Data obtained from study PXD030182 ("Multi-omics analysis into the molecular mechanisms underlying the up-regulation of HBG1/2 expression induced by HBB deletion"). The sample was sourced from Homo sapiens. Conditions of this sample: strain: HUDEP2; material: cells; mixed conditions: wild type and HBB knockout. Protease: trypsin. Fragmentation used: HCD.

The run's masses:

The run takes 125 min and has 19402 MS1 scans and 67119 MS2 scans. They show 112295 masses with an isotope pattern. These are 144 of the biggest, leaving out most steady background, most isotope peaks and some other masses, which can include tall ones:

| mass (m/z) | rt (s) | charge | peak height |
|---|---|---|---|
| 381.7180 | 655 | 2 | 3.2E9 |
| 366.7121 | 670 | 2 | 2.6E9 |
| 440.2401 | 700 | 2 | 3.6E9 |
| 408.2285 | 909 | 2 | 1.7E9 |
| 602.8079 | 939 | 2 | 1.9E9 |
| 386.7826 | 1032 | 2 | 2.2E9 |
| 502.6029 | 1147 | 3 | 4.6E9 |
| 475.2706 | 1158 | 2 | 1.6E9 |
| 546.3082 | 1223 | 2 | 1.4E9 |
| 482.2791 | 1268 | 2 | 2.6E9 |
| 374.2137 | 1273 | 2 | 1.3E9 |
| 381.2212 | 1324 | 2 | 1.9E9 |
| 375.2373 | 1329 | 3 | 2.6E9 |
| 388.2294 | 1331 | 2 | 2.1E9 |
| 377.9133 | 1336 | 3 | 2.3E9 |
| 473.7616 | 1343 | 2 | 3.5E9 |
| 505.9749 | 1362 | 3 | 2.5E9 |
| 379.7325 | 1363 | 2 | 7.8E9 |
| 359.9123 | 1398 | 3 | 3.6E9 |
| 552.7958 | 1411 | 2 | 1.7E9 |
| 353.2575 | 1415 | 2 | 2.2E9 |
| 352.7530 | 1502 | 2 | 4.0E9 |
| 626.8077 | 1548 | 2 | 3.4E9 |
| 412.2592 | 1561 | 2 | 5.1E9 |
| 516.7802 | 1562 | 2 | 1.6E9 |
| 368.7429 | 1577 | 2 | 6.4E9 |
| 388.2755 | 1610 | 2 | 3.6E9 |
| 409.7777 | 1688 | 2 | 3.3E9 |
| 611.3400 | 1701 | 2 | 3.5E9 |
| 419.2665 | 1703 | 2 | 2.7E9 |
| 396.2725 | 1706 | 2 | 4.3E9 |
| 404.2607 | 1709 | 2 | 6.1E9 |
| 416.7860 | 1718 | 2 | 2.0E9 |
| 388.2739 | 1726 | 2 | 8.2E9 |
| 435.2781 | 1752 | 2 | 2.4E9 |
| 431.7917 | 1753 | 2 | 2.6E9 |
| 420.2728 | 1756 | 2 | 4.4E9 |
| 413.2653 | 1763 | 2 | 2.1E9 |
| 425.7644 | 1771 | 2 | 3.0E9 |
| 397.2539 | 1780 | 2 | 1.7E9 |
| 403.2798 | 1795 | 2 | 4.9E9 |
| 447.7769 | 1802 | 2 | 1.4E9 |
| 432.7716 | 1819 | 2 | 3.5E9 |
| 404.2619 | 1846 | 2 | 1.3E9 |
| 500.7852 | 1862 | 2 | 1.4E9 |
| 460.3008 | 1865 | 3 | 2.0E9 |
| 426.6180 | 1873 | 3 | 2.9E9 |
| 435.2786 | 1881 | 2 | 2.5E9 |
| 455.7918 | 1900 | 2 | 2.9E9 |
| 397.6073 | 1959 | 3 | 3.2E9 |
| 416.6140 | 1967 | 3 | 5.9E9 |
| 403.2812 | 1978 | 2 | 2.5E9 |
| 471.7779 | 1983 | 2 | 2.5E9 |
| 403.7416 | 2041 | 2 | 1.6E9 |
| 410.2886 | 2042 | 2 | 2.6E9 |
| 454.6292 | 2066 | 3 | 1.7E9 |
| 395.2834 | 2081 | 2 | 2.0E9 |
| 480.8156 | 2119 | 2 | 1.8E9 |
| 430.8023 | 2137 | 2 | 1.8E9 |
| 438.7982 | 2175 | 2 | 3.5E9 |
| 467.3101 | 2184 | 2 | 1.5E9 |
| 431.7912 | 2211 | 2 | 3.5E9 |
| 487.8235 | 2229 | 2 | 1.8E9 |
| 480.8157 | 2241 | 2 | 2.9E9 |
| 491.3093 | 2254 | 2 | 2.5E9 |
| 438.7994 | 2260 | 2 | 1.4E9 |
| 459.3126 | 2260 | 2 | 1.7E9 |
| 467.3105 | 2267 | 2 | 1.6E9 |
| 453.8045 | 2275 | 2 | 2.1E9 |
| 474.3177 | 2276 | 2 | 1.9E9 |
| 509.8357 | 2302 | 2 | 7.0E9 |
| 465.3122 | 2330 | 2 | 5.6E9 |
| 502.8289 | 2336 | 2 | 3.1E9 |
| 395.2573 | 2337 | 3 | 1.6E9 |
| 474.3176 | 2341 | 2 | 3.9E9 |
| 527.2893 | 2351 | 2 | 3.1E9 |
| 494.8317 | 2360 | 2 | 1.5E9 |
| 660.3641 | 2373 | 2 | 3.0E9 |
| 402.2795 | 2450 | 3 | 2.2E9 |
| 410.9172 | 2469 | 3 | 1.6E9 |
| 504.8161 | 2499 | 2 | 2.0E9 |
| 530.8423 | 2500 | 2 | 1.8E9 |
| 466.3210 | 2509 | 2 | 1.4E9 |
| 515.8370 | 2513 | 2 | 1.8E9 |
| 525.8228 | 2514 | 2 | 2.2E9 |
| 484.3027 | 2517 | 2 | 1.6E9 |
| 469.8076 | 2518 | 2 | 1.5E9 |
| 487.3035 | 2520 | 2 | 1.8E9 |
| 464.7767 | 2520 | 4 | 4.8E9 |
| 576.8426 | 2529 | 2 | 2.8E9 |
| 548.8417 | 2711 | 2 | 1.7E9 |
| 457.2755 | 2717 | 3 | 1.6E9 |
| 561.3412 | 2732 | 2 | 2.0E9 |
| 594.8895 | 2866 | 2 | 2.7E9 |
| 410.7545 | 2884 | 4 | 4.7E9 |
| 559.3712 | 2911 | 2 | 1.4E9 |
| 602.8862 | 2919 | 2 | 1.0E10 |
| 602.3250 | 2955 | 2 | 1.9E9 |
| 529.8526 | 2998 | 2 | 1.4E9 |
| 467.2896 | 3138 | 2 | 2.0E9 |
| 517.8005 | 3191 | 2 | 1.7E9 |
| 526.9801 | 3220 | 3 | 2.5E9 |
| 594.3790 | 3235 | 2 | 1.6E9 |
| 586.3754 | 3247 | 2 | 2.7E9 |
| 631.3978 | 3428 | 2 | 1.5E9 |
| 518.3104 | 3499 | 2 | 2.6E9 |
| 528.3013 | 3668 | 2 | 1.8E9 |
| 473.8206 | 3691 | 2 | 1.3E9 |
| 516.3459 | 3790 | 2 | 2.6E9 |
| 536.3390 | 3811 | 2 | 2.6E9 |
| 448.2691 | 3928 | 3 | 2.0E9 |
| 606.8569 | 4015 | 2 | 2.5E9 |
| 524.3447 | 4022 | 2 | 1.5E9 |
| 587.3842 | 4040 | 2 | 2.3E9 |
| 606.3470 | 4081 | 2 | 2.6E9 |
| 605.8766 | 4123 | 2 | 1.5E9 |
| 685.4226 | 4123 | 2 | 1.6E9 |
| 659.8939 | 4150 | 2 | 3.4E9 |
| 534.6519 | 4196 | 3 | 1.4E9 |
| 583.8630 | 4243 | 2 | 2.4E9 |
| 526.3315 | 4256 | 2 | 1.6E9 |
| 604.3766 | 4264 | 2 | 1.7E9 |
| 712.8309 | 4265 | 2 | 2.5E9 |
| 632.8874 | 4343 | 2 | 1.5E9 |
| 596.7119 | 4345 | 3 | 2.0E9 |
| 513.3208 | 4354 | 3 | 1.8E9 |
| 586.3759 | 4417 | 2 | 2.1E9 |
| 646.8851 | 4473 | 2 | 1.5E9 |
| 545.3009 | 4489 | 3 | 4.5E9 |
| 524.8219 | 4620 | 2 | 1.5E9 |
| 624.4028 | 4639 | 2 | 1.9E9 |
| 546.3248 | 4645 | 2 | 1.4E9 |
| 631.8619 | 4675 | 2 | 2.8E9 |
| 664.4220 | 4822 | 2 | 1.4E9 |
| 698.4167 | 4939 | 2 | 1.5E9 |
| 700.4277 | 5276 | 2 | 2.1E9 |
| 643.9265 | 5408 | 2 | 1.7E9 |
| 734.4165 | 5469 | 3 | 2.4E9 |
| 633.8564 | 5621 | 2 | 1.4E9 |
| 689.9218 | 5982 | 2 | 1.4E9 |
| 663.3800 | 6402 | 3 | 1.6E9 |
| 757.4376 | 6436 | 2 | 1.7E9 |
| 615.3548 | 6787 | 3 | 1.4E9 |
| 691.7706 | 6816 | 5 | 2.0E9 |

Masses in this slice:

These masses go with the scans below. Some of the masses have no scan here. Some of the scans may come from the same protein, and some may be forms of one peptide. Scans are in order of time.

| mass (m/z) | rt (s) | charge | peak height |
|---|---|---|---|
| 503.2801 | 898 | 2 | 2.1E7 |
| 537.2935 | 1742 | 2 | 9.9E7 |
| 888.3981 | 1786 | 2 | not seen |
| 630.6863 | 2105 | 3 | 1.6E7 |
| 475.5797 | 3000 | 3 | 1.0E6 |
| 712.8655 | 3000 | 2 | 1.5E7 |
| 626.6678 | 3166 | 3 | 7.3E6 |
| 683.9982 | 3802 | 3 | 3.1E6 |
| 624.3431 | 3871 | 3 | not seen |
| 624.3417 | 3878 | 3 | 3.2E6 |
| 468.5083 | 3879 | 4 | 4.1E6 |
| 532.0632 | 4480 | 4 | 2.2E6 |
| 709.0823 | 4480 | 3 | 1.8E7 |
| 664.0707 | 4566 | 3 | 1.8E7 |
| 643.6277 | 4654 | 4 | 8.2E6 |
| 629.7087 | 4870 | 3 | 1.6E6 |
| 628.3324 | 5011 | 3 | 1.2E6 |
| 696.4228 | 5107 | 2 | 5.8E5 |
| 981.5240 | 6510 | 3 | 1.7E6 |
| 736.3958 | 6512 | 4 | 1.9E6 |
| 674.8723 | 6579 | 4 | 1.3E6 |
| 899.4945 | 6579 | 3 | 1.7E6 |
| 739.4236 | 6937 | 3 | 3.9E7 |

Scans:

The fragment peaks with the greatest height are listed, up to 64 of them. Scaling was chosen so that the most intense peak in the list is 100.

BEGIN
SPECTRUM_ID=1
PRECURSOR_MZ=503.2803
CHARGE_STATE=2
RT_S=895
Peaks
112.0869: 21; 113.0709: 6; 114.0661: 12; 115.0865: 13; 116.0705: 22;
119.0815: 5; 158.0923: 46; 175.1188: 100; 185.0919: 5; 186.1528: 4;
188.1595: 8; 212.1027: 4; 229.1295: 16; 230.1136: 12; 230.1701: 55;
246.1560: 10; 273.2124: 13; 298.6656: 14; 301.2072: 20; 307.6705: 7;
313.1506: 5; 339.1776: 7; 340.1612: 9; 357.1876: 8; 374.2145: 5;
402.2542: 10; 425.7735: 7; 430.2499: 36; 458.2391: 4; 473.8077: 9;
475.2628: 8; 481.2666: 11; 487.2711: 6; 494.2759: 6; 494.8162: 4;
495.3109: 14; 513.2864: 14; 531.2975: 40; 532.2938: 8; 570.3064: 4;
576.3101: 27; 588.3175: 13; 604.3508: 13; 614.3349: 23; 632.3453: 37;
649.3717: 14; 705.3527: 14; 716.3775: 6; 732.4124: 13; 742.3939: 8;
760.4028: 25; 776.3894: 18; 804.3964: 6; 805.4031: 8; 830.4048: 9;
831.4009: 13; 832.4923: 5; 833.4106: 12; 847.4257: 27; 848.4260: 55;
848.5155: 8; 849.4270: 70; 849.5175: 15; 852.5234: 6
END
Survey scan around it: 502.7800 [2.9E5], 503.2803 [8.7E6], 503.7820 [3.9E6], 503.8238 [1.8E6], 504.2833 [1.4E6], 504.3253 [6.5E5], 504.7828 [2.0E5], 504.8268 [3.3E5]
Identified fragments:
175.1188 → y1
246.1560 → y2
374.2145 → y3
475.2628 → y4
576.3101 → y5
705.3527 → y6
301.2072 → b1
430.2499 → b2
531.2975 → b3
632.3453 → b4
760.4028 → b5
158.0923 → y1-NH3
229.1295 → y2-NH3
357.1876 → y3-NH3
458.2391 → y4-NH3
513.2864 → b3-H2O
614.3349 → b4-H2O
742.3939 → b5-H2O
273.2124 → a1
402.2542 → a2
604.3508 → a4
732.4124 → a5
494.2759 → p-H2O 2+
212.1027 → internal-TQ-H2O
230.1136 → internal-TQ
112.0869 → imm R-NH3
230.1701 → intact tag
Hits:
1) [TMT6plex]-AETTQAR (confidence 99%)
Protein: 182 kDa tankyrase-1-binding protein (TNKS1BP1, Q9C0C2)

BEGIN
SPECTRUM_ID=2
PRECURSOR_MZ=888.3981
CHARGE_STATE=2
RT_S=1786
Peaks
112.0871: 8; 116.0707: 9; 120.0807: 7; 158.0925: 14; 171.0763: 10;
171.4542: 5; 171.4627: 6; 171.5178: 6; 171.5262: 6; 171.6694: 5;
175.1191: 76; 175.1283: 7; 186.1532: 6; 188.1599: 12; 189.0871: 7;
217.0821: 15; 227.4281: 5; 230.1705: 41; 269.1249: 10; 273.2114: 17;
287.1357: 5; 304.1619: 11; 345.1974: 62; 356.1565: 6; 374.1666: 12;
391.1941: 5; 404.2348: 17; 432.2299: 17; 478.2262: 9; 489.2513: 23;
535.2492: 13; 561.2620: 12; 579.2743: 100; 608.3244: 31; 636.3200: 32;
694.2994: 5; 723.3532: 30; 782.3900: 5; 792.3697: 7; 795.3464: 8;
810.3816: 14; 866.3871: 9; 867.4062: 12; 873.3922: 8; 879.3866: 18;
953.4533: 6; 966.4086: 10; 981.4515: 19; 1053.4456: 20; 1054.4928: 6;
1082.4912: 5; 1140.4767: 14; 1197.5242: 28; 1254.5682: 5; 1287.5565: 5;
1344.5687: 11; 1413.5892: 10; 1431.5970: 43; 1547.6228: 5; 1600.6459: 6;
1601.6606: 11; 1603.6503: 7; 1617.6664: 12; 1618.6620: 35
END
Identified fragments:
175.1191 → y1
304.1619 → y2
391.1941 → y3
478.2262 → y4
579.2743 → y5
694.2994 → y6
795.3464 → y7
966.4086 → y9
1053.4456 → y10
1140.4767 → y11
1287.5565 → y12
1344.5687 → y13
1431.5970 → y14
345.1974 → b1
432.2299 → b2
489.2513 → b3
636.3200 → b4
723.3532 → b5
810.3816 → b6
867.4062 → b7
981.4515 → b8
1082.4912 → b9
1197.5242 → b10
158.0925 → y1-NH3
287.1357 → y2-NH3
374.1666 → y3-NH3
561.2620 → y5-H2O
1413.5892 → y14-H2O
792.3697 → b6-H2O
404.2348 → a2
608.3244 → a4
782.3900 → a6
953.4533 → a8
879.3866 → p-H2O 2+
171.0763 → internal-TS-H2O
189.0871 → internal-TS
217.0821 → internal-TD
112.0871 → imm R-NH3
120.0807 → imm F
230.1705 → intact tag
Hits:
1) [TMT6plex]-DSGFSSGNTDTSSER (confidence 99%)
Protein: Mitogen-activated protein kinase kinase kinase 20 (MAP3K20, Q9NYL2)

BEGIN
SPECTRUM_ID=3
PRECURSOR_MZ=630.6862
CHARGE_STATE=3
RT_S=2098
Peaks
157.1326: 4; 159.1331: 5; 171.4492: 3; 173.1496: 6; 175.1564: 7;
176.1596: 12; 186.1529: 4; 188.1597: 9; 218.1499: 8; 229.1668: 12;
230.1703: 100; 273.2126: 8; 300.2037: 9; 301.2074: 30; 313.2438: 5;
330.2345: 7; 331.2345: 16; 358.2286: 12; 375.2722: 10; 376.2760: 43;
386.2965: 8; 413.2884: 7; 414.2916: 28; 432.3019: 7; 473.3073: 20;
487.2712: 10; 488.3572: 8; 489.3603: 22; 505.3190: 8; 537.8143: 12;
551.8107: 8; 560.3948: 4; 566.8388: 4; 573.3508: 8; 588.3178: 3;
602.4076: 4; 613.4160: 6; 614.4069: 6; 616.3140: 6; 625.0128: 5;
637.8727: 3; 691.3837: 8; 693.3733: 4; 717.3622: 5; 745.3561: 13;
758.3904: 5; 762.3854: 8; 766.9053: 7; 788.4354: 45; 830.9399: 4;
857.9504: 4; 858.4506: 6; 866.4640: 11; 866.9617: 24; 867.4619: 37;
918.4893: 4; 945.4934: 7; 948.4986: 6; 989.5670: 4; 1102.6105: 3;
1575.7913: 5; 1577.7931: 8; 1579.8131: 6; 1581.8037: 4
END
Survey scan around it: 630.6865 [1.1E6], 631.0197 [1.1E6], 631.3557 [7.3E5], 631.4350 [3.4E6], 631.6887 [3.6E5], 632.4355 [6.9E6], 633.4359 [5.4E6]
Identified fragments:
376.2760 → y1
505.3190 → y2
691.3837 → y4
788.4354 → y5
573.3508 → y6 2+
637.8727 → y7 2+
358.2286 → b1
487.2712 → b2
616.3140 → b3
745.3561 → b4
1102.6105 → b5
551.8107 → b5 2+
693.3733 → b8 2+
330.2345 → a1
588.3178 → a3
717.3622 → a4
625.0128 → p-NH3 3+
230.1703 → intact tag
Hits:
1) [TMT6plex]-QEEEK[TMT6plex]PGEEK[TMT6plex] (confidence 99%)
Protein: Pre-mRNA-processing factor 17 (CDC40, O60508)

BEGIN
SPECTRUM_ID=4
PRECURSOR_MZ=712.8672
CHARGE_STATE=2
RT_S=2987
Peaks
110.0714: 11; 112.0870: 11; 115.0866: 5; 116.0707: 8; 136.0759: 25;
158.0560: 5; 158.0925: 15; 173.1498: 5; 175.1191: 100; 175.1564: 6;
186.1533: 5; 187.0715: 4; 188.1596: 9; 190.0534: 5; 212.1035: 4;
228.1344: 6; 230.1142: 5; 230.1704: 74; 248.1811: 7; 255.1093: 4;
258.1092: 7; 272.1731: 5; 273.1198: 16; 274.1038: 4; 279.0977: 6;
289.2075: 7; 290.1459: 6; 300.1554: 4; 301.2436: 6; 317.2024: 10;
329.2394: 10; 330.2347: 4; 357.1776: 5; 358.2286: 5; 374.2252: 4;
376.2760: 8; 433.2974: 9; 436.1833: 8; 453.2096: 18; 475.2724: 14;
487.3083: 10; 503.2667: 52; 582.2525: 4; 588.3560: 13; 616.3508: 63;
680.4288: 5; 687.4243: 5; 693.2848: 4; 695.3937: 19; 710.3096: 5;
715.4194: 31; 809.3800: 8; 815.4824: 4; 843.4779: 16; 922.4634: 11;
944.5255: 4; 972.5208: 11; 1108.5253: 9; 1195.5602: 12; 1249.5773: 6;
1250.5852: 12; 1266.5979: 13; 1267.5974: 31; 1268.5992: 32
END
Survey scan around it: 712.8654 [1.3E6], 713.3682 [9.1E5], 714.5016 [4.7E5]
Identified fragments:
175.1191 → y1
290.1459 → y2
453.2096 → y3
582.2525 → y4
710.3096 → y5
809.3800 → y6
922.4634 → y7
1108.5253 → y9
317.2024 → b1
374.2252 → b2
503.2667 → b3
616.3508 → b4
715.4194 → b5
843.4779 → b6
972.5208 → b7
158.0925 → y1-NH3
273.1198 → y2-NH3
436.1833 → y3-NH3
693.2848 → y5-NH3
289.2075 → a1
475.2724 → a3
588.3560 → a4
687.4243 → a5
815.4824 → a6
944.5255 → a7
187.0715 → internal-GE
228.1344 → internal-VQ
230.1142 → internal-QE-CO
258.1092 → internal-QE
279.0977 → internal-YD
300.1554 → internal-GEI
357.1776 → internal-VQE
112.0870 → imm R-NH3
136.0759 → imm Y
230.1704 → intact tag
Hits:
1) [TMT6plex]-SGEIVQEYDR (confidence 99%)
Protein: Pre-mRNA-processing factor 17 (CDC40, O60508)

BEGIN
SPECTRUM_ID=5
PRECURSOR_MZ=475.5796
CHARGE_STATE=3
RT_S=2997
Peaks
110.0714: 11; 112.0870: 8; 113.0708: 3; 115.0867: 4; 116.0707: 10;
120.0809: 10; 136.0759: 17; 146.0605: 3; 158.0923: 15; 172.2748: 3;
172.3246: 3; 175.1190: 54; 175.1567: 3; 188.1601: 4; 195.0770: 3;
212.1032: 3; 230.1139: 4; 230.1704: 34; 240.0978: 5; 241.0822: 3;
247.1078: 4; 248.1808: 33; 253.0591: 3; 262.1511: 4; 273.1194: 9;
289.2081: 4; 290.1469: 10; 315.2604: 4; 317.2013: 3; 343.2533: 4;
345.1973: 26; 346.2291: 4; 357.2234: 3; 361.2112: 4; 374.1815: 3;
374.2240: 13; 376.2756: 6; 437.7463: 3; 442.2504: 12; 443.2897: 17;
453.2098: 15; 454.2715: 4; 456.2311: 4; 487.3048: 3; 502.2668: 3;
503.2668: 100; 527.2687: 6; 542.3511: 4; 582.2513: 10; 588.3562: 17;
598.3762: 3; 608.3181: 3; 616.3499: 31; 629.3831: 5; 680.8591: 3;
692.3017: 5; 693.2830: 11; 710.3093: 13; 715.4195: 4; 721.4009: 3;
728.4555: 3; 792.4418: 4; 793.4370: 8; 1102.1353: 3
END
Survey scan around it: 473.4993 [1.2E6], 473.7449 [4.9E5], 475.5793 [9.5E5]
Same neutral mass as scan 4, in a different charge state and at about the same time. Shared peaks include scan 4's b3, b4, b5, y1, y2, y3, y4 and y5.
Identified fragments:
175.1190 → y1
290.1469 → y2
453.2098 → y3
582.2513 → y4
710.3093 → y5
317.2013 → b1
374.2240 → b2
503.2668 → b3
616.3499 → b4
715.4195 → b5
158.0923 → y1-NH3
273.1194 → y2-NH3
692.3017 → y5-H2O
693.2830 → y5-NH3
289.2081 → a1
346.2291 → a2
588.3562 → a4
112.0870 → imm R-NH3
136.0759 → imm Y
230.1704 → intact tag
Hits:
1) [TMT6plex]-SGEIVQEYDR (confidence 99%)
Protein: Pre-mRNA-processing factor 17 (CDC40, O60508)

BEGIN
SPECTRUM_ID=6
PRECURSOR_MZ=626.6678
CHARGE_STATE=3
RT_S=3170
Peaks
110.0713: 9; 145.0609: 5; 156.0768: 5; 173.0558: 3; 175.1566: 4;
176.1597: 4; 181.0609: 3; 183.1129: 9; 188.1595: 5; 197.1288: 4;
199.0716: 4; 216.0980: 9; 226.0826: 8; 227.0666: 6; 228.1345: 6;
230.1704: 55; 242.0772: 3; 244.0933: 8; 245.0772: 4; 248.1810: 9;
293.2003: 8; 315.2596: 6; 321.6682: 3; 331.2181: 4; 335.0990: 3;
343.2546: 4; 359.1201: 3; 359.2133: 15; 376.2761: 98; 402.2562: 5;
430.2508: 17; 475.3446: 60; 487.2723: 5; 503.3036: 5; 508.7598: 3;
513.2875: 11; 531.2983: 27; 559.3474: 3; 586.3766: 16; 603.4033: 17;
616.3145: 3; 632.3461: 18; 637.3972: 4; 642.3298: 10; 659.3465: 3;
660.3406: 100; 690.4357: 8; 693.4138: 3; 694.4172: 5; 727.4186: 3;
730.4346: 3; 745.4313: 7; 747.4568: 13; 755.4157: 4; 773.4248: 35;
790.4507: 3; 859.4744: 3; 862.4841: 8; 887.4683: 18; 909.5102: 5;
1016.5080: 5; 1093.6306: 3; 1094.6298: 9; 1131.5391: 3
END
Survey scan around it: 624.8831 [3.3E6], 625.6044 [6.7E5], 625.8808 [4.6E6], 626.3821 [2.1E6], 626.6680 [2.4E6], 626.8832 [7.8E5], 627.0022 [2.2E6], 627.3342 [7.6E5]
Identified fragments:
376.2761 → y1
475.3446 → y2
603.4033 → y3
690.4357 → y4
747.4568 → y5
862.4841 → y6
359.2133 → b1
430.2508 → b2
531.2983 → b3
660.3406 → b4
773.4248 → b5
887.4683 → b6
1016.5080 → b7
1131.5391 → b8
586.3766 → y3-NH3
730.4346 → y5-NH3
513.2875 → b3-H2O
642.3298 → b4-H2O
755.4157 → b5-H2O
331.2181 → a1
402.2562 → a2
503.3036 → a3
632.3461 → a4
745.4313 → a5
859.4744 → a6
145.0609 → internal-GS
173.0558 → internal-DG
216.0980 → internal-SQ
226.0826 → internal-NE-H2O
227.0666 → internal-ED-H2O
228.1345 → internal-LN
244.0933 → internal-NE
245.0772 → internal-ED
359.1201 → internal-NED
230.1704 → intact tag
Hits:
1) [TMT6plex]-EATELNEDGSQVK[TMT6plex] (confidence 99%)
Protein: RCC1 domain-containing protein 1 (RCCD1, A6NED2)

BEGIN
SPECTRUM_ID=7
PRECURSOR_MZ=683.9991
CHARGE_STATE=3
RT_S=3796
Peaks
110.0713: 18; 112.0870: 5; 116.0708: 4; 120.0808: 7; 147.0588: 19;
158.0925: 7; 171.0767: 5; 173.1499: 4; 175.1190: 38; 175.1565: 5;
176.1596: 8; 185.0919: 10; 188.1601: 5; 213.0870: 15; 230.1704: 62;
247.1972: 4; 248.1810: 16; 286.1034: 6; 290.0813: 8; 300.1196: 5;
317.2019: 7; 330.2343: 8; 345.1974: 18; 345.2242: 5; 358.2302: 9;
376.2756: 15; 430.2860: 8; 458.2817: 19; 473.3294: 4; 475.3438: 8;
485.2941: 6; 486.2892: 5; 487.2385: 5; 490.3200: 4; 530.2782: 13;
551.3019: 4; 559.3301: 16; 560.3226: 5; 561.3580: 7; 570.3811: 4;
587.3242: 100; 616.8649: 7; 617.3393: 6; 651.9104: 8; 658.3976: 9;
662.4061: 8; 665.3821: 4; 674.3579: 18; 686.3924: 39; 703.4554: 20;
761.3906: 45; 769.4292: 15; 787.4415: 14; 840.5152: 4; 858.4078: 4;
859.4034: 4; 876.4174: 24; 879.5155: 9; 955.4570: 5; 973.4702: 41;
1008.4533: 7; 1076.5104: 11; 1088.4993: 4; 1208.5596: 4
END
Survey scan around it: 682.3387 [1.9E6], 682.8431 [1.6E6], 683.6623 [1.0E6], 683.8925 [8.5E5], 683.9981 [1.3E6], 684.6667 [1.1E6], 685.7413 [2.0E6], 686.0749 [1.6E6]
Identified fragments:
175.1190 → y1
345.2242 → y3
617.3393 → y6
674.3579 → y7
761.3906 → y8
876.4174 → y9
973.4702 → y10
487.2385 → y10 2+
1088.4993 → y11
345.1974 → b1
458.2817 → b2
587.3242 → b3
686.3924 → b4
787.4415 → b5
1076.5104 → b7
158.0925 → y1-NH3
858.4078 → y9-H2O
955.4570 → y10-H2O
769.4292 → b5-H2O
317.2019 → a1
430.2860 → a2
559.3301 → a3
658.3976 → a4
185.0919 → internal-DP-CO
213.0870 → internal-DP
290.0813 → internal-C[+71.0371]D
300.1196 → internal-PDS
112.0870 → imm R-NH3
230.1704 → intact tag
859.4034 → y9-H2O isotope
Hits:
1) [+229.1629]-DLEVTC[+71.0371]DPDSGGSQGLR selected as M+1 (confidence 90%)
Protein: 182 kDa tankyrase-1-binding protein (TNKS1BP1, Q9C0C2)

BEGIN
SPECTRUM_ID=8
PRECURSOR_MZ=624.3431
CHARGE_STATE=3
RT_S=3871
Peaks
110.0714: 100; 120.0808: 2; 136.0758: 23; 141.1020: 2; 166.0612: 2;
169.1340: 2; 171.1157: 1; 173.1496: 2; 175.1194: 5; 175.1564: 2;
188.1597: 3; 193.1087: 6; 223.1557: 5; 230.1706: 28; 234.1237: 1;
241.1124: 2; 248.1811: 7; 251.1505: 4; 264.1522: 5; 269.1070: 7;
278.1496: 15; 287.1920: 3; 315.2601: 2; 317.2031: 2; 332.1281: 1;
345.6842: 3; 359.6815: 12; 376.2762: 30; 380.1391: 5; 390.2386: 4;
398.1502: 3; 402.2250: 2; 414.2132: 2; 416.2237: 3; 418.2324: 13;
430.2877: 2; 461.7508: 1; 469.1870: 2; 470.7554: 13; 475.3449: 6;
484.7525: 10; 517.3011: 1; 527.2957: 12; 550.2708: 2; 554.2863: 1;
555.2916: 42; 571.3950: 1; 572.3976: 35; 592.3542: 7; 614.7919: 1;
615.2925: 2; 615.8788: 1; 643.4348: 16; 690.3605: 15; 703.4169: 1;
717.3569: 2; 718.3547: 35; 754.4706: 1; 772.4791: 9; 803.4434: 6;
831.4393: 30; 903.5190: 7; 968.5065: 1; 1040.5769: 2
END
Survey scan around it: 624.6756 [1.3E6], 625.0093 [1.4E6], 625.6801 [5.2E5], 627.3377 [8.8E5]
Identified fragments:
376.2762 → y1
475.3449 → y2
572.3976 → y3
643.4348 → y4
772.4791 → y5
903.5190 → y6
1040.5769 → y7
287.1920 → b1
418.2324 → b2
555.2916 → b3
278.1496 → b3 2+
718.3547 → b4
359.6815 → b4 2+
831.4393 → b5
416.2237 → b5 2+
968.5065 → b6
484.7525 → b6 2+
550.2708 → b7 2+
614.7919 → b8 2+
754.4706 → y5-H2O
390.2386 → a2
527.2957 → a3
690.3605 → a4
803.4434 → a5
223.1557 → internal-LH-CO
241.1124 → internal-MH-CO
251.1505 → internal-LH
269.1070 → internal-MH
332.1281 → internal-MEA
380.1391 → internal-HME-H2O
398.1502 → internal-HME
414.2132 → internal-HYL
469.1870 → internal-HMEA
110.0714 → imm H
136.0758 → imm Y
230.1706 → intact tag
615.2925 → b8 2+ isotope
Hits:
1) [TMT6plex]-GMHYLHMEAPVK[TMT6plex] (confidence 99%)
Protein: Mitogen-activated protein kinase kinase kinase 20 (MAP3K20, Q9NYL2)

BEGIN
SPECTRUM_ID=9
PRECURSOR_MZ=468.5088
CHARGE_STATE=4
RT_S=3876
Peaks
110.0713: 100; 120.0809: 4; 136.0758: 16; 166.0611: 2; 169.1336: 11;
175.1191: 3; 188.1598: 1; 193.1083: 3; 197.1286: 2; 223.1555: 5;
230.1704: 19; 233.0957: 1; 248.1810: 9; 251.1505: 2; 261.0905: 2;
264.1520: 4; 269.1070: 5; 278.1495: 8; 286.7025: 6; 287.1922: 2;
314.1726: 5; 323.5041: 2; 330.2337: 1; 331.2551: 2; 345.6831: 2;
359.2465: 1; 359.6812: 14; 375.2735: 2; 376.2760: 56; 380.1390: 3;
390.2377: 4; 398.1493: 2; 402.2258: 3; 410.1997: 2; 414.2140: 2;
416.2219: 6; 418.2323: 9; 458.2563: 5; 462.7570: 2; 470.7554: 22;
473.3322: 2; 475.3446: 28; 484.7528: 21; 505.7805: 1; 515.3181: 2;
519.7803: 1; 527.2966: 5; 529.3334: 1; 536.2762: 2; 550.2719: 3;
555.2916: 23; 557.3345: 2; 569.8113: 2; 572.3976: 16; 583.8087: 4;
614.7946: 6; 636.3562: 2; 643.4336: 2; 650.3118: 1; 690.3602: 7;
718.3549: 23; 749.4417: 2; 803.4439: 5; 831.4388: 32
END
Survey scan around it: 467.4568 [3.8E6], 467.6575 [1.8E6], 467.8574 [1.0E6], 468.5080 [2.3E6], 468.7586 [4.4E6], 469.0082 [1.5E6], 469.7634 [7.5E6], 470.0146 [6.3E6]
The same neutral mass as scan 8, in a different charge state and at about the same time. Shared peaks include scan 8's b5 2+, b6 2+, b7 2+, b8 2+, y1, y2, y3 and y4.
Identified fragments:
376.2760 → y1
475.3446 → y2
572.3976 → y3
286.7025 → y3 2+
643.4336 → y4
287.1922 → b1
418.2323 → b2
555.2916 → b3
278.1495 → b3 2+
718.3549 → b4
359.6812 → b4 2+
831.4388 → b5
416.2219 → b5 2+
484.7528 → b6 2+
323.5041 → b6 3+
550.2719 → b7 2+
614.7946 → b8 2+
410.1997 → b8 3+
650.3118 → b9 2+
359.2465 → y1-NH3
390.2377 → a2
527.2966 → a3
690.3602 → a4
803.4439 → a5
169.1336 → internal-PV-CO
197.1286 → internal-PV
223.1555 → internal-LH-CO
233.0957 → internal-ME-CO
251.1505 → internal-LH
261.0905 → internal-ME
269.1070 → internal-MH
380.1390 → internal-HME-H2O
398.1493 → internal-HME
414.2140 → internal-HYL
110.0713 → imm H
136.0758 → imm Y
230.1704 → intact tag
Hits:
1) [TMT6plex]-GMHYLHMEAPVK[TMT6plex] (confidence 99%)
Protein: Mitogen-activated protein kinase kinase kinase 20 (MAP3K20, Q9NYL2)

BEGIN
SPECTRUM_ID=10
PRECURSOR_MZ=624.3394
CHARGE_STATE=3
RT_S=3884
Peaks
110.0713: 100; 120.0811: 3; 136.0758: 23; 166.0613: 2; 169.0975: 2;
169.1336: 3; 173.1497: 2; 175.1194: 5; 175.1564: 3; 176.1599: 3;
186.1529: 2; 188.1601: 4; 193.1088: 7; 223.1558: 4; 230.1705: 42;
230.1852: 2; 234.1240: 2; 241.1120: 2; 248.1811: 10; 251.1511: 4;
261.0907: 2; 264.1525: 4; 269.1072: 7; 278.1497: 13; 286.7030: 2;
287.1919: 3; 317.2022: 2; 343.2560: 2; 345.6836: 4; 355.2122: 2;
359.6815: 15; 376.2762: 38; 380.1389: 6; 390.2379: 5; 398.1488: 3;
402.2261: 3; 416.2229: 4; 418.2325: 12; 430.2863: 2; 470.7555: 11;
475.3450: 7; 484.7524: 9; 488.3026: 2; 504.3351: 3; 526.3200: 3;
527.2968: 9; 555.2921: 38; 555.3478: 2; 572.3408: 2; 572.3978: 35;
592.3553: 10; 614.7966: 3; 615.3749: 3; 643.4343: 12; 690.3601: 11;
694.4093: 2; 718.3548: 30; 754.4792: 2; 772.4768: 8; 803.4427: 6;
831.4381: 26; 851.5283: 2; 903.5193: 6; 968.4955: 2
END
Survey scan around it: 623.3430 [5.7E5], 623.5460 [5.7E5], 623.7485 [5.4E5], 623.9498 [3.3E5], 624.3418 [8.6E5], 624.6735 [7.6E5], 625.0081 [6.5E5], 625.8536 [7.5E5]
The same neutral mass as scan 9, at another charge and at about the same time. Shared peaks include that scan's b5 2+, b6 2+, b8 2+, y1, y2, y3, y3 2+ and y4.
Identified fragments:
376.2762 → y1
475.3450 → y2
572.3978 → y3
286.7030 → y3 2+
643.4343 → y4
772.4768 → y5
903.5193 → y6
287.1919 → b1
418.2325 → b2
555.2921 → b3
278.1497 → b3 2+
718.3548 → b4
359.6815 → b4 2+
831.4381 → b5
416.2229 → b5 2+
968.4955 → b6
484.7524 → b6 2+
614.7966 → b8 2+
390.2379 → a2
527.2968 → a3
690.3601 → a4
803.4427 → a5
169.0975 → internal-AP
223.1558 → internal-LH-CO
241.1120 → internal-MH-CO
251.1511 → internal-LH
261.0907 → internal-ME
269.1072 → internal-MH
380.1389 → internal-HME-H2O
398.1488 → internal-HME
110.0713 → imm H
136.0758 → imm Y
230.1705 → intact tag
Hits:
1) [TMT6plex]-GMHYLHMEAPVK[TMT6plex] (confidence 99%)
Protein: Mitogen-activated protein kinase kinase kinase 20 (MAP3K20, Q9NYL2)

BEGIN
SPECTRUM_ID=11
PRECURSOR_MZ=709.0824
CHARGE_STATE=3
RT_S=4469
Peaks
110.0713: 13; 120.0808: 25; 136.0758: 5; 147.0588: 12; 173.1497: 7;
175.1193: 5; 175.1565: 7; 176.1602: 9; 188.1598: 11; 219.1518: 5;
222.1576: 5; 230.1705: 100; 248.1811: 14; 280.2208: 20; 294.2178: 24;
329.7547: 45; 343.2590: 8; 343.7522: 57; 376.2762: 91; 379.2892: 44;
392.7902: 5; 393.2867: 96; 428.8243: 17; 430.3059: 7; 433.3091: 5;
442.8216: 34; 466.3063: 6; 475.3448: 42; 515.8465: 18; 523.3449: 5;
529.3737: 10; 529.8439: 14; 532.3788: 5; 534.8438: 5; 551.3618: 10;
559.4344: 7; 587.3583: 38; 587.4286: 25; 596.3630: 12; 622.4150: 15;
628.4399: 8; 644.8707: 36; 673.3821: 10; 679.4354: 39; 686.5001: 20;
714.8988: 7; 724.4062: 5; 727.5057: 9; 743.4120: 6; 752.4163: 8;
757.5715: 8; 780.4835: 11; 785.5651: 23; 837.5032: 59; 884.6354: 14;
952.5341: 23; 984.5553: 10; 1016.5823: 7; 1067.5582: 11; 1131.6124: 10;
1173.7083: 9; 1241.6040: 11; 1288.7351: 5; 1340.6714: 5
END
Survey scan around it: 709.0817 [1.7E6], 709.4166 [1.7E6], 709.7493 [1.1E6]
Identified fragments:
376.2762 → y1
475.3448 → y2
622.4150 → y3
679.4354 → y4
780.4835 → y5
837.5032 → y6
952.5341 → y7
1067.5582 → y8
1241.6040 → y9
1340.6714 → y10
587.4286 → b1
294.2178 → b1 2+
686.5001 → b2
343.7522 → b2 2+
785.5651 → b3
393.2867 → b3 2+
884.6354 → b4
442.8216 → b4 2+
529.8439 → b5 2+
1173.7083 → b6
587.3583 → b6 2+
1288.7351 → b7
644.8707 → b7 2+
673.3821 → b8 2+
752.4163 → b10 2+
714.8988 → b9-H2O 2+
743.4120 → b10-H2O 2+
559.4344 → a1
757.5715 → a3
120.0808 → imm F
230.1705 → intact tag
Hits:
1) [+229.1629]-K[+229.1629]VVVC[+71.0371]DN[+0.9840]GTGFVK[+229.1629] (confidence 90%)
Protein: Actin-related protein 2 (ACTR2, P61160)

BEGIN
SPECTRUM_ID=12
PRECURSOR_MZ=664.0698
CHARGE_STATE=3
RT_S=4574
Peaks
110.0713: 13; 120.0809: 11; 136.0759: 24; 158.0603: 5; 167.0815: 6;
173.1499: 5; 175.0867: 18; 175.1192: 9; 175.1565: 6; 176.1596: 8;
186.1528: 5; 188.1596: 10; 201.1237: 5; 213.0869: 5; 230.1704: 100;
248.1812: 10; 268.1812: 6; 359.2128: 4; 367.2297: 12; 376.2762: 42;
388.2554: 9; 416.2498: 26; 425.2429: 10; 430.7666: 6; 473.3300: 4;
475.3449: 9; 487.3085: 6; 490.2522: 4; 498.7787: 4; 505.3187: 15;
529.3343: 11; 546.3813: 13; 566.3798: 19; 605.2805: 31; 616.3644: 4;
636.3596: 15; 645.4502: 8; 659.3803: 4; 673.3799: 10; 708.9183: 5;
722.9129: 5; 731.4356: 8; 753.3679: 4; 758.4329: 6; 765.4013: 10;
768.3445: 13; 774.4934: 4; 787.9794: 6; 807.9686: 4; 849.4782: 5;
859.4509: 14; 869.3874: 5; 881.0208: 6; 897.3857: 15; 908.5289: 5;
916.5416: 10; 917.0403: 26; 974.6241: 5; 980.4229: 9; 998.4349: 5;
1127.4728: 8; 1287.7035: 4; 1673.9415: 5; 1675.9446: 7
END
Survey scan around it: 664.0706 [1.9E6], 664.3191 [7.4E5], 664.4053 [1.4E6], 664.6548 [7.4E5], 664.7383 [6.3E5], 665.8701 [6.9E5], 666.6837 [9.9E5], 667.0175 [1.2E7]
Identified fragments:
376.2762 → y1
475.3449 → y2
546.3813 → y3
645.4502 → y4
774.4934 → y5
566.3798 → y6 2+
731.4356 → y9 2+
787.9794 → y10 2+
416.2498 → b1
529.3343 → b2
616.3644 → b3
859.4509 → b5
673.3799 → b7 2+
722.9129 → b8 2+
758.4329 → b9 2+
807.9686 → b10 2+
388.2554 → a1
230.1704 → intact tag
Hits:
1) [TMT6plex]-WISQDK[TMT6plex]EVAVK[TMT6plex] (confidence 99%)
Protein: Mitogen-activated protein kinase kinase kinase 20 (MAP3K20, Q9NYL2)

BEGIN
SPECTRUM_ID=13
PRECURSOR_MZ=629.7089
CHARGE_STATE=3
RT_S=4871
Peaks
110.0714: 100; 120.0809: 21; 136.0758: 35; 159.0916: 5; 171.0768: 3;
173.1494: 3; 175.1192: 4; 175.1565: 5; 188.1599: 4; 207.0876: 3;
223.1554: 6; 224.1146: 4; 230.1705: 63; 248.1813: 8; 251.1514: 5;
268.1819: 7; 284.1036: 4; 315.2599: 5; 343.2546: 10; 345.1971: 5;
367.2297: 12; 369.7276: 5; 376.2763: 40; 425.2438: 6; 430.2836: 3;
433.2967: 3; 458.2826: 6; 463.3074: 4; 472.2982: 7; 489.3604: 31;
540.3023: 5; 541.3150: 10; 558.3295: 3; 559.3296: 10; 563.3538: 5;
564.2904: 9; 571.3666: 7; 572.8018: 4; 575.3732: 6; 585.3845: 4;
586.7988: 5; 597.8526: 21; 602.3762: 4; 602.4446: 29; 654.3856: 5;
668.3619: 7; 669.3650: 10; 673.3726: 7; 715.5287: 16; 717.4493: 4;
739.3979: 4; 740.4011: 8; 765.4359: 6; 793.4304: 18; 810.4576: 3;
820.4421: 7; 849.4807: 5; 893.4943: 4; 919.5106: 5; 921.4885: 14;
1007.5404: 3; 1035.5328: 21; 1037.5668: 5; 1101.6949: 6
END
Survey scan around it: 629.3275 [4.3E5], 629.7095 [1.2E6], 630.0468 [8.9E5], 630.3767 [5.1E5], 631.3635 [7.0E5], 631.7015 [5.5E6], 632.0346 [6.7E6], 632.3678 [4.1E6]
Identified fragments:
376.2763 → y1
489.3604 → y2
602.4446 → y3
715.5287 → y4
343.2546 → b1
472.2982 → b2
559.3296 → b3
793.4304 → b5
921.4885 → b6
1035.5328 → b7
586.7988 → b8 2+
541.3150 → b3-H2O
315.2599 → a1
765.4359 → a5
893.4943 → a6
1007.5404 → a7
223.1554 → internal-HL-CO
251.1514 → internal-HL
110.0714 → imm H
136.0758 → imm Y
230.1705 → intact tag
Hits:
1) [TMT6plex]-LESAYQNHLILK[TMT6plex] (confidence 99%)
Protein: Anoctamin-10 (ANO10, Q9NW15)

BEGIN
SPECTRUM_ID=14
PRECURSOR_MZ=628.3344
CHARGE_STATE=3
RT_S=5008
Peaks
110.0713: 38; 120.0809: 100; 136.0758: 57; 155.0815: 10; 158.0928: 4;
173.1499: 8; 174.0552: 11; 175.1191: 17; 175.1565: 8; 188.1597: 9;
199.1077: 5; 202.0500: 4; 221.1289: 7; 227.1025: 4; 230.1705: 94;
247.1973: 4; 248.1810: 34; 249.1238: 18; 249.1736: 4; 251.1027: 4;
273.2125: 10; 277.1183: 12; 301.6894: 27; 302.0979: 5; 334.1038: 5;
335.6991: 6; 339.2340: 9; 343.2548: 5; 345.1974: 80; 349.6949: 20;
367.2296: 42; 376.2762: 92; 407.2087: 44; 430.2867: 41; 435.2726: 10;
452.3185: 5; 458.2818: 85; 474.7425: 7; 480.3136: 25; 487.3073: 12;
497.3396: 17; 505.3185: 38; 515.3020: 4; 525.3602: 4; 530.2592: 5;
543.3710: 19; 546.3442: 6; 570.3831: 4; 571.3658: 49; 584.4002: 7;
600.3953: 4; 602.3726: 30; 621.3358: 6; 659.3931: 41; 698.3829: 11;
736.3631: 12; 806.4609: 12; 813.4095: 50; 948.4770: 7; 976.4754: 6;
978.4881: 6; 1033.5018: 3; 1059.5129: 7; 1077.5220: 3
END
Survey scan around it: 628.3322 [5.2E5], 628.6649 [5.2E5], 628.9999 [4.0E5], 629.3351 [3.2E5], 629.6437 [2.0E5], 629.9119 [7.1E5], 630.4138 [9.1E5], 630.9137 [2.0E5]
Identified fragments:
376.2762 → y1
505.3185 → y2
602.3726 → y3
301.6894 → y3 2+
659.3931 → y4
806.4609 → y5
367.2296 → b1
480.3136 → b2
698.3829 → b3
349.6949 → b3 2+
813.4095 → b4
407.2087 → b4 2+
976.4754 → b5
1077.5220 → b6
487.3073 → y2-H2O
1059.5129 → b6-H2O
530.2592 → b6-H2O 2+
339.2340 → a1
452.3185 → a2
948.4770 → a5
155.0815 → internal-GP
199.1077 → internal-PE-CO
221.1289 → internal-TF-CO
227.1025 → internal-PE
249.1238 → internal-TF
334.1038 → internal-W[Dioxidation]D
110.0713 → imm H
120.0809 → imm F
136.0758 → imm Y
230.1705 → intact tag
Hits:
1) [TMT6plex]-HLW[Dioxidation]DYTFGPEK[TMT6plex] (confidence 90%)
Protein: Actin-related protein 2 (ACTR2, P61160)

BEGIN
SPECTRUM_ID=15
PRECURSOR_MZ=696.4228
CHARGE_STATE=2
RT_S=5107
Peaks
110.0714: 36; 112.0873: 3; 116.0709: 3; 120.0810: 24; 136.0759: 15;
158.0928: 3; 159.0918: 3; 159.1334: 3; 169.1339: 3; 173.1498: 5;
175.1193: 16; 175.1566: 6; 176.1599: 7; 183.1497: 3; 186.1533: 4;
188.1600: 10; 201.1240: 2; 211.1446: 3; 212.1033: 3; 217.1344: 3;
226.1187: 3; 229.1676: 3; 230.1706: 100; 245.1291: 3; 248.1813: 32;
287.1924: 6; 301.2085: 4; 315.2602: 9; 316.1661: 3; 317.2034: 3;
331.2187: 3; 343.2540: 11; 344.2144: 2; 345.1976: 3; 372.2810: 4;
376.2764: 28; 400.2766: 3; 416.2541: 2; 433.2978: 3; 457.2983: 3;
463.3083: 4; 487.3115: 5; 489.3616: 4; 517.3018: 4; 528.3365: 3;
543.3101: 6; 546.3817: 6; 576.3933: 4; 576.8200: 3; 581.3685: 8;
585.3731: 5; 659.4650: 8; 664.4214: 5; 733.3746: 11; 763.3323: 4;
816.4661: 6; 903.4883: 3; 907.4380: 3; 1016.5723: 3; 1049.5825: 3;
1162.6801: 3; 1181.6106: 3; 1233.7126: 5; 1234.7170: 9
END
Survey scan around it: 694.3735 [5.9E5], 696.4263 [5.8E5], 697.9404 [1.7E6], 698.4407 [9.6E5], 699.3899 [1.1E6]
Identified fragments:
376.2764 → y1
489.3616 → y2
546.3817 → y3
659.4650 → y4
1049.5825 → y7
343.2540 → b1
517.3018 → b2
733.3746 → b4
903.4883 → b6
1016.5723 → b7
315.2602 → a1
230.1706 → intact tag
Hits:
1) [+229.1629]-LC[+71.0371]TDLGLK[+229.1629] (confidence 90%)
Protein: Intraflagellar transport protein 88 homolog (IFT88, Q13099)

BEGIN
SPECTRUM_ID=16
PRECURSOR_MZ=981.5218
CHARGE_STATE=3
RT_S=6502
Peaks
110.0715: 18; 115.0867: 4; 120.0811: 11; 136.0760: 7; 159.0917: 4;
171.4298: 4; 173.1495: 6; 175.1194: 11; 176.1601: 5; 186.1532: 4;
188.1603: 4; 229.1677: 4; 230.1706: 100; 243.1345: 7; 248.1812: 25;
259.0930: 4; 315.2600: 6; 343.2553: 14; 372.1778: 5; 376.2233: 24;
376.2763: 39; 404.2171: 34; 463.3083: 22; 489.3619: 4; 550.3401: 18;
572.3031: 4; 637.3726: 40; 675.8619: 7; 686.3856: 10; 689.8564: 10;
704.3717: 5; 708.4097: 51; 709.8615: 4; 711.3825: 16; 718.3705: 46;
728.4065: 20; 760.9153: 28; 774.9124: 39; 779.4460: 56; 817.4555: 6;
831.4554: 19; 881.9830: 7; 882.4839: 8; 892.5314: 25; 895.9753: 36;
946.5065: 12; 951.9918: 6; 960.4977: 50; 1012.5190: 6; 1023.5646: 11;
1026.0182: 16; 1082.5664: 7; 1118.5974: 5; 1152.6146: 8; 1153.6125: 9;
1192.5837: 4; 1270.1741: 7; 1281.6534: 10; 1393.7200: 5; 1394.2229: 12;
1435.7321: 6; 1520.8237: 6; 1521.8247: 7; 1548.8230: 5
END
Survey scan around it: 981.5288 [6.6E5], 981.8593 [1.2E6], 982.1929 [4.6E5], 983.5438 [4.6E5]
Identified fragments:
376.2763 → y1
463.3083 → y2
550.3401 → y3
637.3726 → y4
708.4097 → y5
779.4460 → y6
892.5314 → y7
1023.5646 → y8
1152.6146 → y9
1281.6534 → y10
1270.1741 → y23 2+
404.2171 → b1
572.3031 → b3
728.4065 → b4
689.8564 → b11 2+
1435.7321 → b12
718.3705 → b12 2+
1548.8230 → b13
774.9124 → b13 2+
831.4554 → b14 2+
895.9753 → b15 2+
960.4977 → b16 2+
1026.0182 → b17 2+
1082.5664 → b18 2+
711.3825 → b4-NH3
709.8615 → b12-NH3 2+
951.9918 → b16-NH3 2+
376.2233 → a1
1520.8237 → a13
243.1345 → internal-LE
259.0930 → internal-EE
372.1778 → internal-LEE
230.1706 → intact tag
1153.6125 → y9 isotope
1521.8247 → a13 isotope
Hits:
1) [+229.1629]-C[+71.0371]PARPPPSGSQGLLEEMLAASSSK[+229.1629] (confidence 90%)
Protein: 182 kDa tankyrase-1-binding protein (TNKS1BP1, Q9C0C2)

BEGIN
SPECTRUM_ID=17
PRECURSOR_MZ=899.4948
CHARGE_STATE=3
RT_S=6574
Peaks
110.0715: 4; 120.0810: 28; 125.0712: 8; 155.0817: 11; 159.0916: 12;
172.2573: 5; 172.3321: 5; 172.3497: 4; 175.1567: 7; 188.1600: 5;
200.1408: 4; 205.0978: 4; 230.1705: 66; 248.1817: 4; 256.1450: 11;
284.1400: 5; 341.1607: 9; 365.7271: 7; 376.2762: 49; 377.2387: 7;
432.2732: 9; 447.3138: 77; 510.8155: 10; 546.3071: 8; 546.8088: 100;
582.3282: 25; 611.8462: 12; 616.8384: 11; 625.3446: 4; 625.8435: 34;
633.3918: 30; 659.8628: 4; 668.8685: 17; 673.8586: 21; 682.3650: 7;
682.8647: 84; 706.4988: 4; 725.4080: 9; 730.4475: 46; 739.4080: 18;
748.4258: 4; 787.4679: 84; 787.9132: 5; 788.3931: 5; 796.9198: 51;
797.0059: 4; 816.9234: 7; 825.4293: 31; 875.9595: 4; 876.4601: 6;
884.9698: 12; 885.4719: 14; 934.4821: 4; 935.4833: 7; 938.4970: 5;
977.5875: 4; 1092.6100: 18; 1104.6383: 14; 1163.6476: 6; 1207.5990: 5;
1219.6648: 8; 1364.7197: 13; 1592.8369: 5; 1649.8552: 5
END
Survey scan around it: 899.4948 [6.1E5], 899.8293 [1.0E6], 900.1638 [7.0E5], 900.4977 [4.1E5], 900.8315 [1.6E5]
Identified fragments:
376.2762 → y1
447.3138 → y2
633.3918 → y3
730.4475 → y4
365.7271 → y4 2+
787.4679 → y5
1104.6383 → y8
1219.6648 → y9
377.2387 → b1
432.2732 → b3 2+
977.5875 → b4
1092.6100 → b5
546.8088 → b5 2+
1163.6476 → b6
582.3282 → b6 2+
625.8435 → b7 2+
1364.7197 → b8
682.8647 → b8 2+
739.4080 → b9 2+
1592.8369 → b10
796.9198 → b10 2+
1649.8552 → b11
825.4293 → b11 2+
616.8384 → b7-H2O 2+
673.8586 → b8-H2O 2+
787.9132 → b10-H2O 2+
816.9234 → b11-NH3 2+
706.4988 → a2
155.0817 → internal-GP
205.0978 → internal-GF
256.1450 → internal-PW-CO
284.1400 → internal-PW
341.1607 → internal-GPW
120.0810 → imm F
159.0916 → imm W
230.1705 → intact tag
Hits:
1) [TMT6plex]-FK[TMT6plex]ENDASNIDGFLGPWAK[TMT6plex] (confidence 99%)
Protein: Pre-mRNA-processing factor 17 (CDC40, O60508)

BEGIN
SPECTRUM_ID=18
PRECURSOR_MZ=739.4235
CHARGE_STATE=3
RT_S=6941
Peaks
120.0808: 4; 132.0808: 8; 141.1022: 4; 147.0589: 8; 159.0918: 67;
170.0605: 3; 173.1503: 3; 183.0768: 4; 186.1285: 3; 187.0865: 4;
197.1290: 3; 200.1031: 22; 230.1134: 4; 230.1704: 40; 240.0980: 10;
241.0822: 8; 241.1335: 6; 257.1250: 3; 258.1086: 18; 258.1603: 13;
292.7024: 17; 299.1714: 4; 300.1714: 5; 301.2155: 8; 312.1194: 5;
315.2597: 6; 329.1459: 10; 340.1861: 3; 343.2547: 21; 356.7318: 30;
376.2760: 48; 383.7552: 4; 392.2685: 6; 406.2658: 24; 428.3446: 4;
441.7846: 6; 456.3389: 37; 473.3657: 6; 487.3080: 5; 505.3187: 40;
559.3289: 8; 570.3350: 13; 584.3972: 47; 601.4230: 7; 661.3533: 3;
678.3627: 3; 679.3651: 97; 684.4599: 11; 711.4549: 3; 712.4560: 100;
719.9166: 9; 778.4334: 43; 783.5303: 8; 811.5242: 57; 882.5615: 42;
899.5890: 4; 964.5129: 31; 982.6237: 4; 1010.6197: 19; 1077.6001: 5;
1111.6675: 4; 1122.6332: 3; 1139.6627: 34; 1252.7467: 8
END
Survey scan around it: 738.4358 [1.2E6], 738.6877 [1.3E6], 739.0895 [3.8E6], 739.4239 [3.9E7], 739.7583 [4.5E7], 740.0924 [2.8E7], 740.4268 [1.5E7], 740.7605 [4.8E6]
Identified fragments:
376.2760 → y1
505.3187 → y2
679.3651 → y3
340.1861 → y3 2+
778.4334 → y4
964.5129 → y5
1077.6001 → y6
343.2547 → b1
456.3389 → b2
584.3972 → b3
712.4560 → b4
811.5242 → b5
882.5615 → b6
1010.6197 → b7
1139.6627 → b8
1252.7467 → b9
487.3080 → y2-H2O
661.3533 → y3-H2O
1122.6332 → b8-NH3
315.2597 → a1
428.3446 → a2
684.4599 → a4
783.5303 → a5
982.6237 → a7
1111.6675 → a8
200.1031 → internal-AQ
230.1134 → internal-QE-CO
240.0980 → internal-QE-H2O
257.1250 → internal-QQ
258.1086 → internal-QE
299.1714 → internal-QVA
300.1714 → internal-IW
329.1459 → internal-AQE
159.0918 → imm W
230.1704 → intact tag
Hits:
1) [+229.1629]-LIQQVAQEIWVC[+71.0371]EK[+229.1629] (confidence 90%)
Protein: ATP-binding cassette sub-family F member 2 (ABCF2, Q9UG63)

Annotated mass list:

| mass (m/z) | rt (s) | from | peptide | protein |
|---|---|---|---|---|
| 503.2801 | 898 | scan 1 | [TMT6plex]-AETTQAR | TNKS1BP1 |
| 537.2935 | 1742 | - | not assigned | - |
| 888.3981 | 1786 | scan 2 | [TMT6plex]-DSGFSSGNTDTSSER | MAP3K20 |
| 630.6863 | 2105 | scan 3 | [TMT6plex]-QEEEK[TMT6plex]PGEEK[TMT6plex] | CDC40 |
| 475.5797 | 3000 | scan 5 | [TMT6plex]-SGEIVQEYDR | CDC40 |
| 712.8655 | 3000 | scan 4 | [TMT6plex]-SGEIVQEYDR | CDC40 |
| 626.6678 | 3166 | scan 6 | [TMT6plex]-EATELNEDGSQVK[TMT6plex] | RCCD1 |
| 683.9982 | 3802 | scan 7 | [+229.1629]-DLEVTC[+71.0371]DPDSGGSQGLR selected as M+1 | TNKS1BP1 |
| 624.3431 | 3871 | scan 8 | [TMT6plex]-GMHYLHMEAPVK[TMT6plex] | MAP3K20 |
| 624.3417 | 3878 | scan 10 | [TMT6plex]-GMHYLHMEAPVK[TMT6plex] | MAP3K20 |
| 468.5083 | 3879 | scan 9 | [TMT6plex]-GMHYLHMEAPVK[TMT6plex] | MAP3K20 |
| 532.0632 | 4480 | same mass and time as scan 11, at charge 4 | [+229.1629]-K[+229.1629]VVVC[+71.0371]DN[+0.9840]GTGFVK[+229.1629] | ACTR2 |
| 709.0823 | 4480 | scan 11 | [+229.1629]-K[+229.1629]VVVC[+71.0371]DN[+0.9840]GTGFVK[+229.1629] | ACTR2 |
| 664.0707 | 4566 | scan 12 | [TMT6plex]-WISQDK[TMT6plex]EVAVK[TMT6plex] | MAP3K20 |
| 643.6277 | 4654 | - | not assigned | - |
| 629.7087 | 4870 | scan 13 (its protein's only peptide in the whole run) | [TMT6plex]-LESAYQNHLILK[TMT6plex] | ANO10 (rests on one peptide) |
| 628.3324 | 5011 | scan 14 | [TMT6plex]-HLW[Dioxidation]DYTFGPEK[TMT6plex] | ACTR2 |
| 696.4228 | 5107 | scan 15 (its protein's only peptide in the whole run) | [+229.1629]-LC[+71.0371]TDLGLK[+229.1629] | IFT88 (rests on one peptide) |
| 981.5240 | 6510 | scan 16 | [+229.1629]-C[+71.0371]PARPPPSGSQGLLEEMLAASSSK[+229.1629] | TNKS1BP1 |
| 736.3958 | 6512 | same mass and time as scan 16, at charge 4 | [+229.1629]-C[+71.0371]PARPPPSGSQGLLEEMLAASSSK[+229.1629] | TNKS1BP1 |
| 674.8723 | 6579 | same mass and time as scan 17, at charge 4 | [TMT6plex]-FK[TMT6plex]ENDASNIDGFLGPWAK[TMT6plex] | CDC40 |
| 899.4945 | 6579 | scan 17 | [TMT6plex]-FK[TMT6plex]ENDASNIDGFLGPWAK[TMT6plex] | CDC40 |
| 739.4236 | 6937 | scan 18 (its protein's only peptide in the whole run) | [+229.1629]-LIQQVAQEIWVC[+71.0371]EK[+229.1629] | ABCF2 (rests on one peptide) |

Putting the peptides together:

- Scans 1, 7 and 16: 3 peptides of 182 kDa tankyrase-1-binding protein (TNKS1BP1, Q9C0C2). These scans cover residues 656-662, 1319-1335 and 1443-1466 of its 1729 residues.
- Scans 2, 8, 9, 10 and 12: 3 peptides of Mitogen-activated protein kinase kinase kinase 20 (MAP3K20, Q9NYL2). These scans cover residues 35-45, 117-128 and 656-670 of its 800 residues.
- Scans 3, 4, 5 and 17: 3 peptides of Pre-mRNA-processing factor 17 (CDC40, O60508). These scans cover residues 181-198, 229-238 and 407-416 of its 579 residues.
- Scans 11 and 14: 2 peptides of Actin-related protein 2 (ACTR2, P61160). These scans cover residues 7-19 and 87-97 of its 394 residues.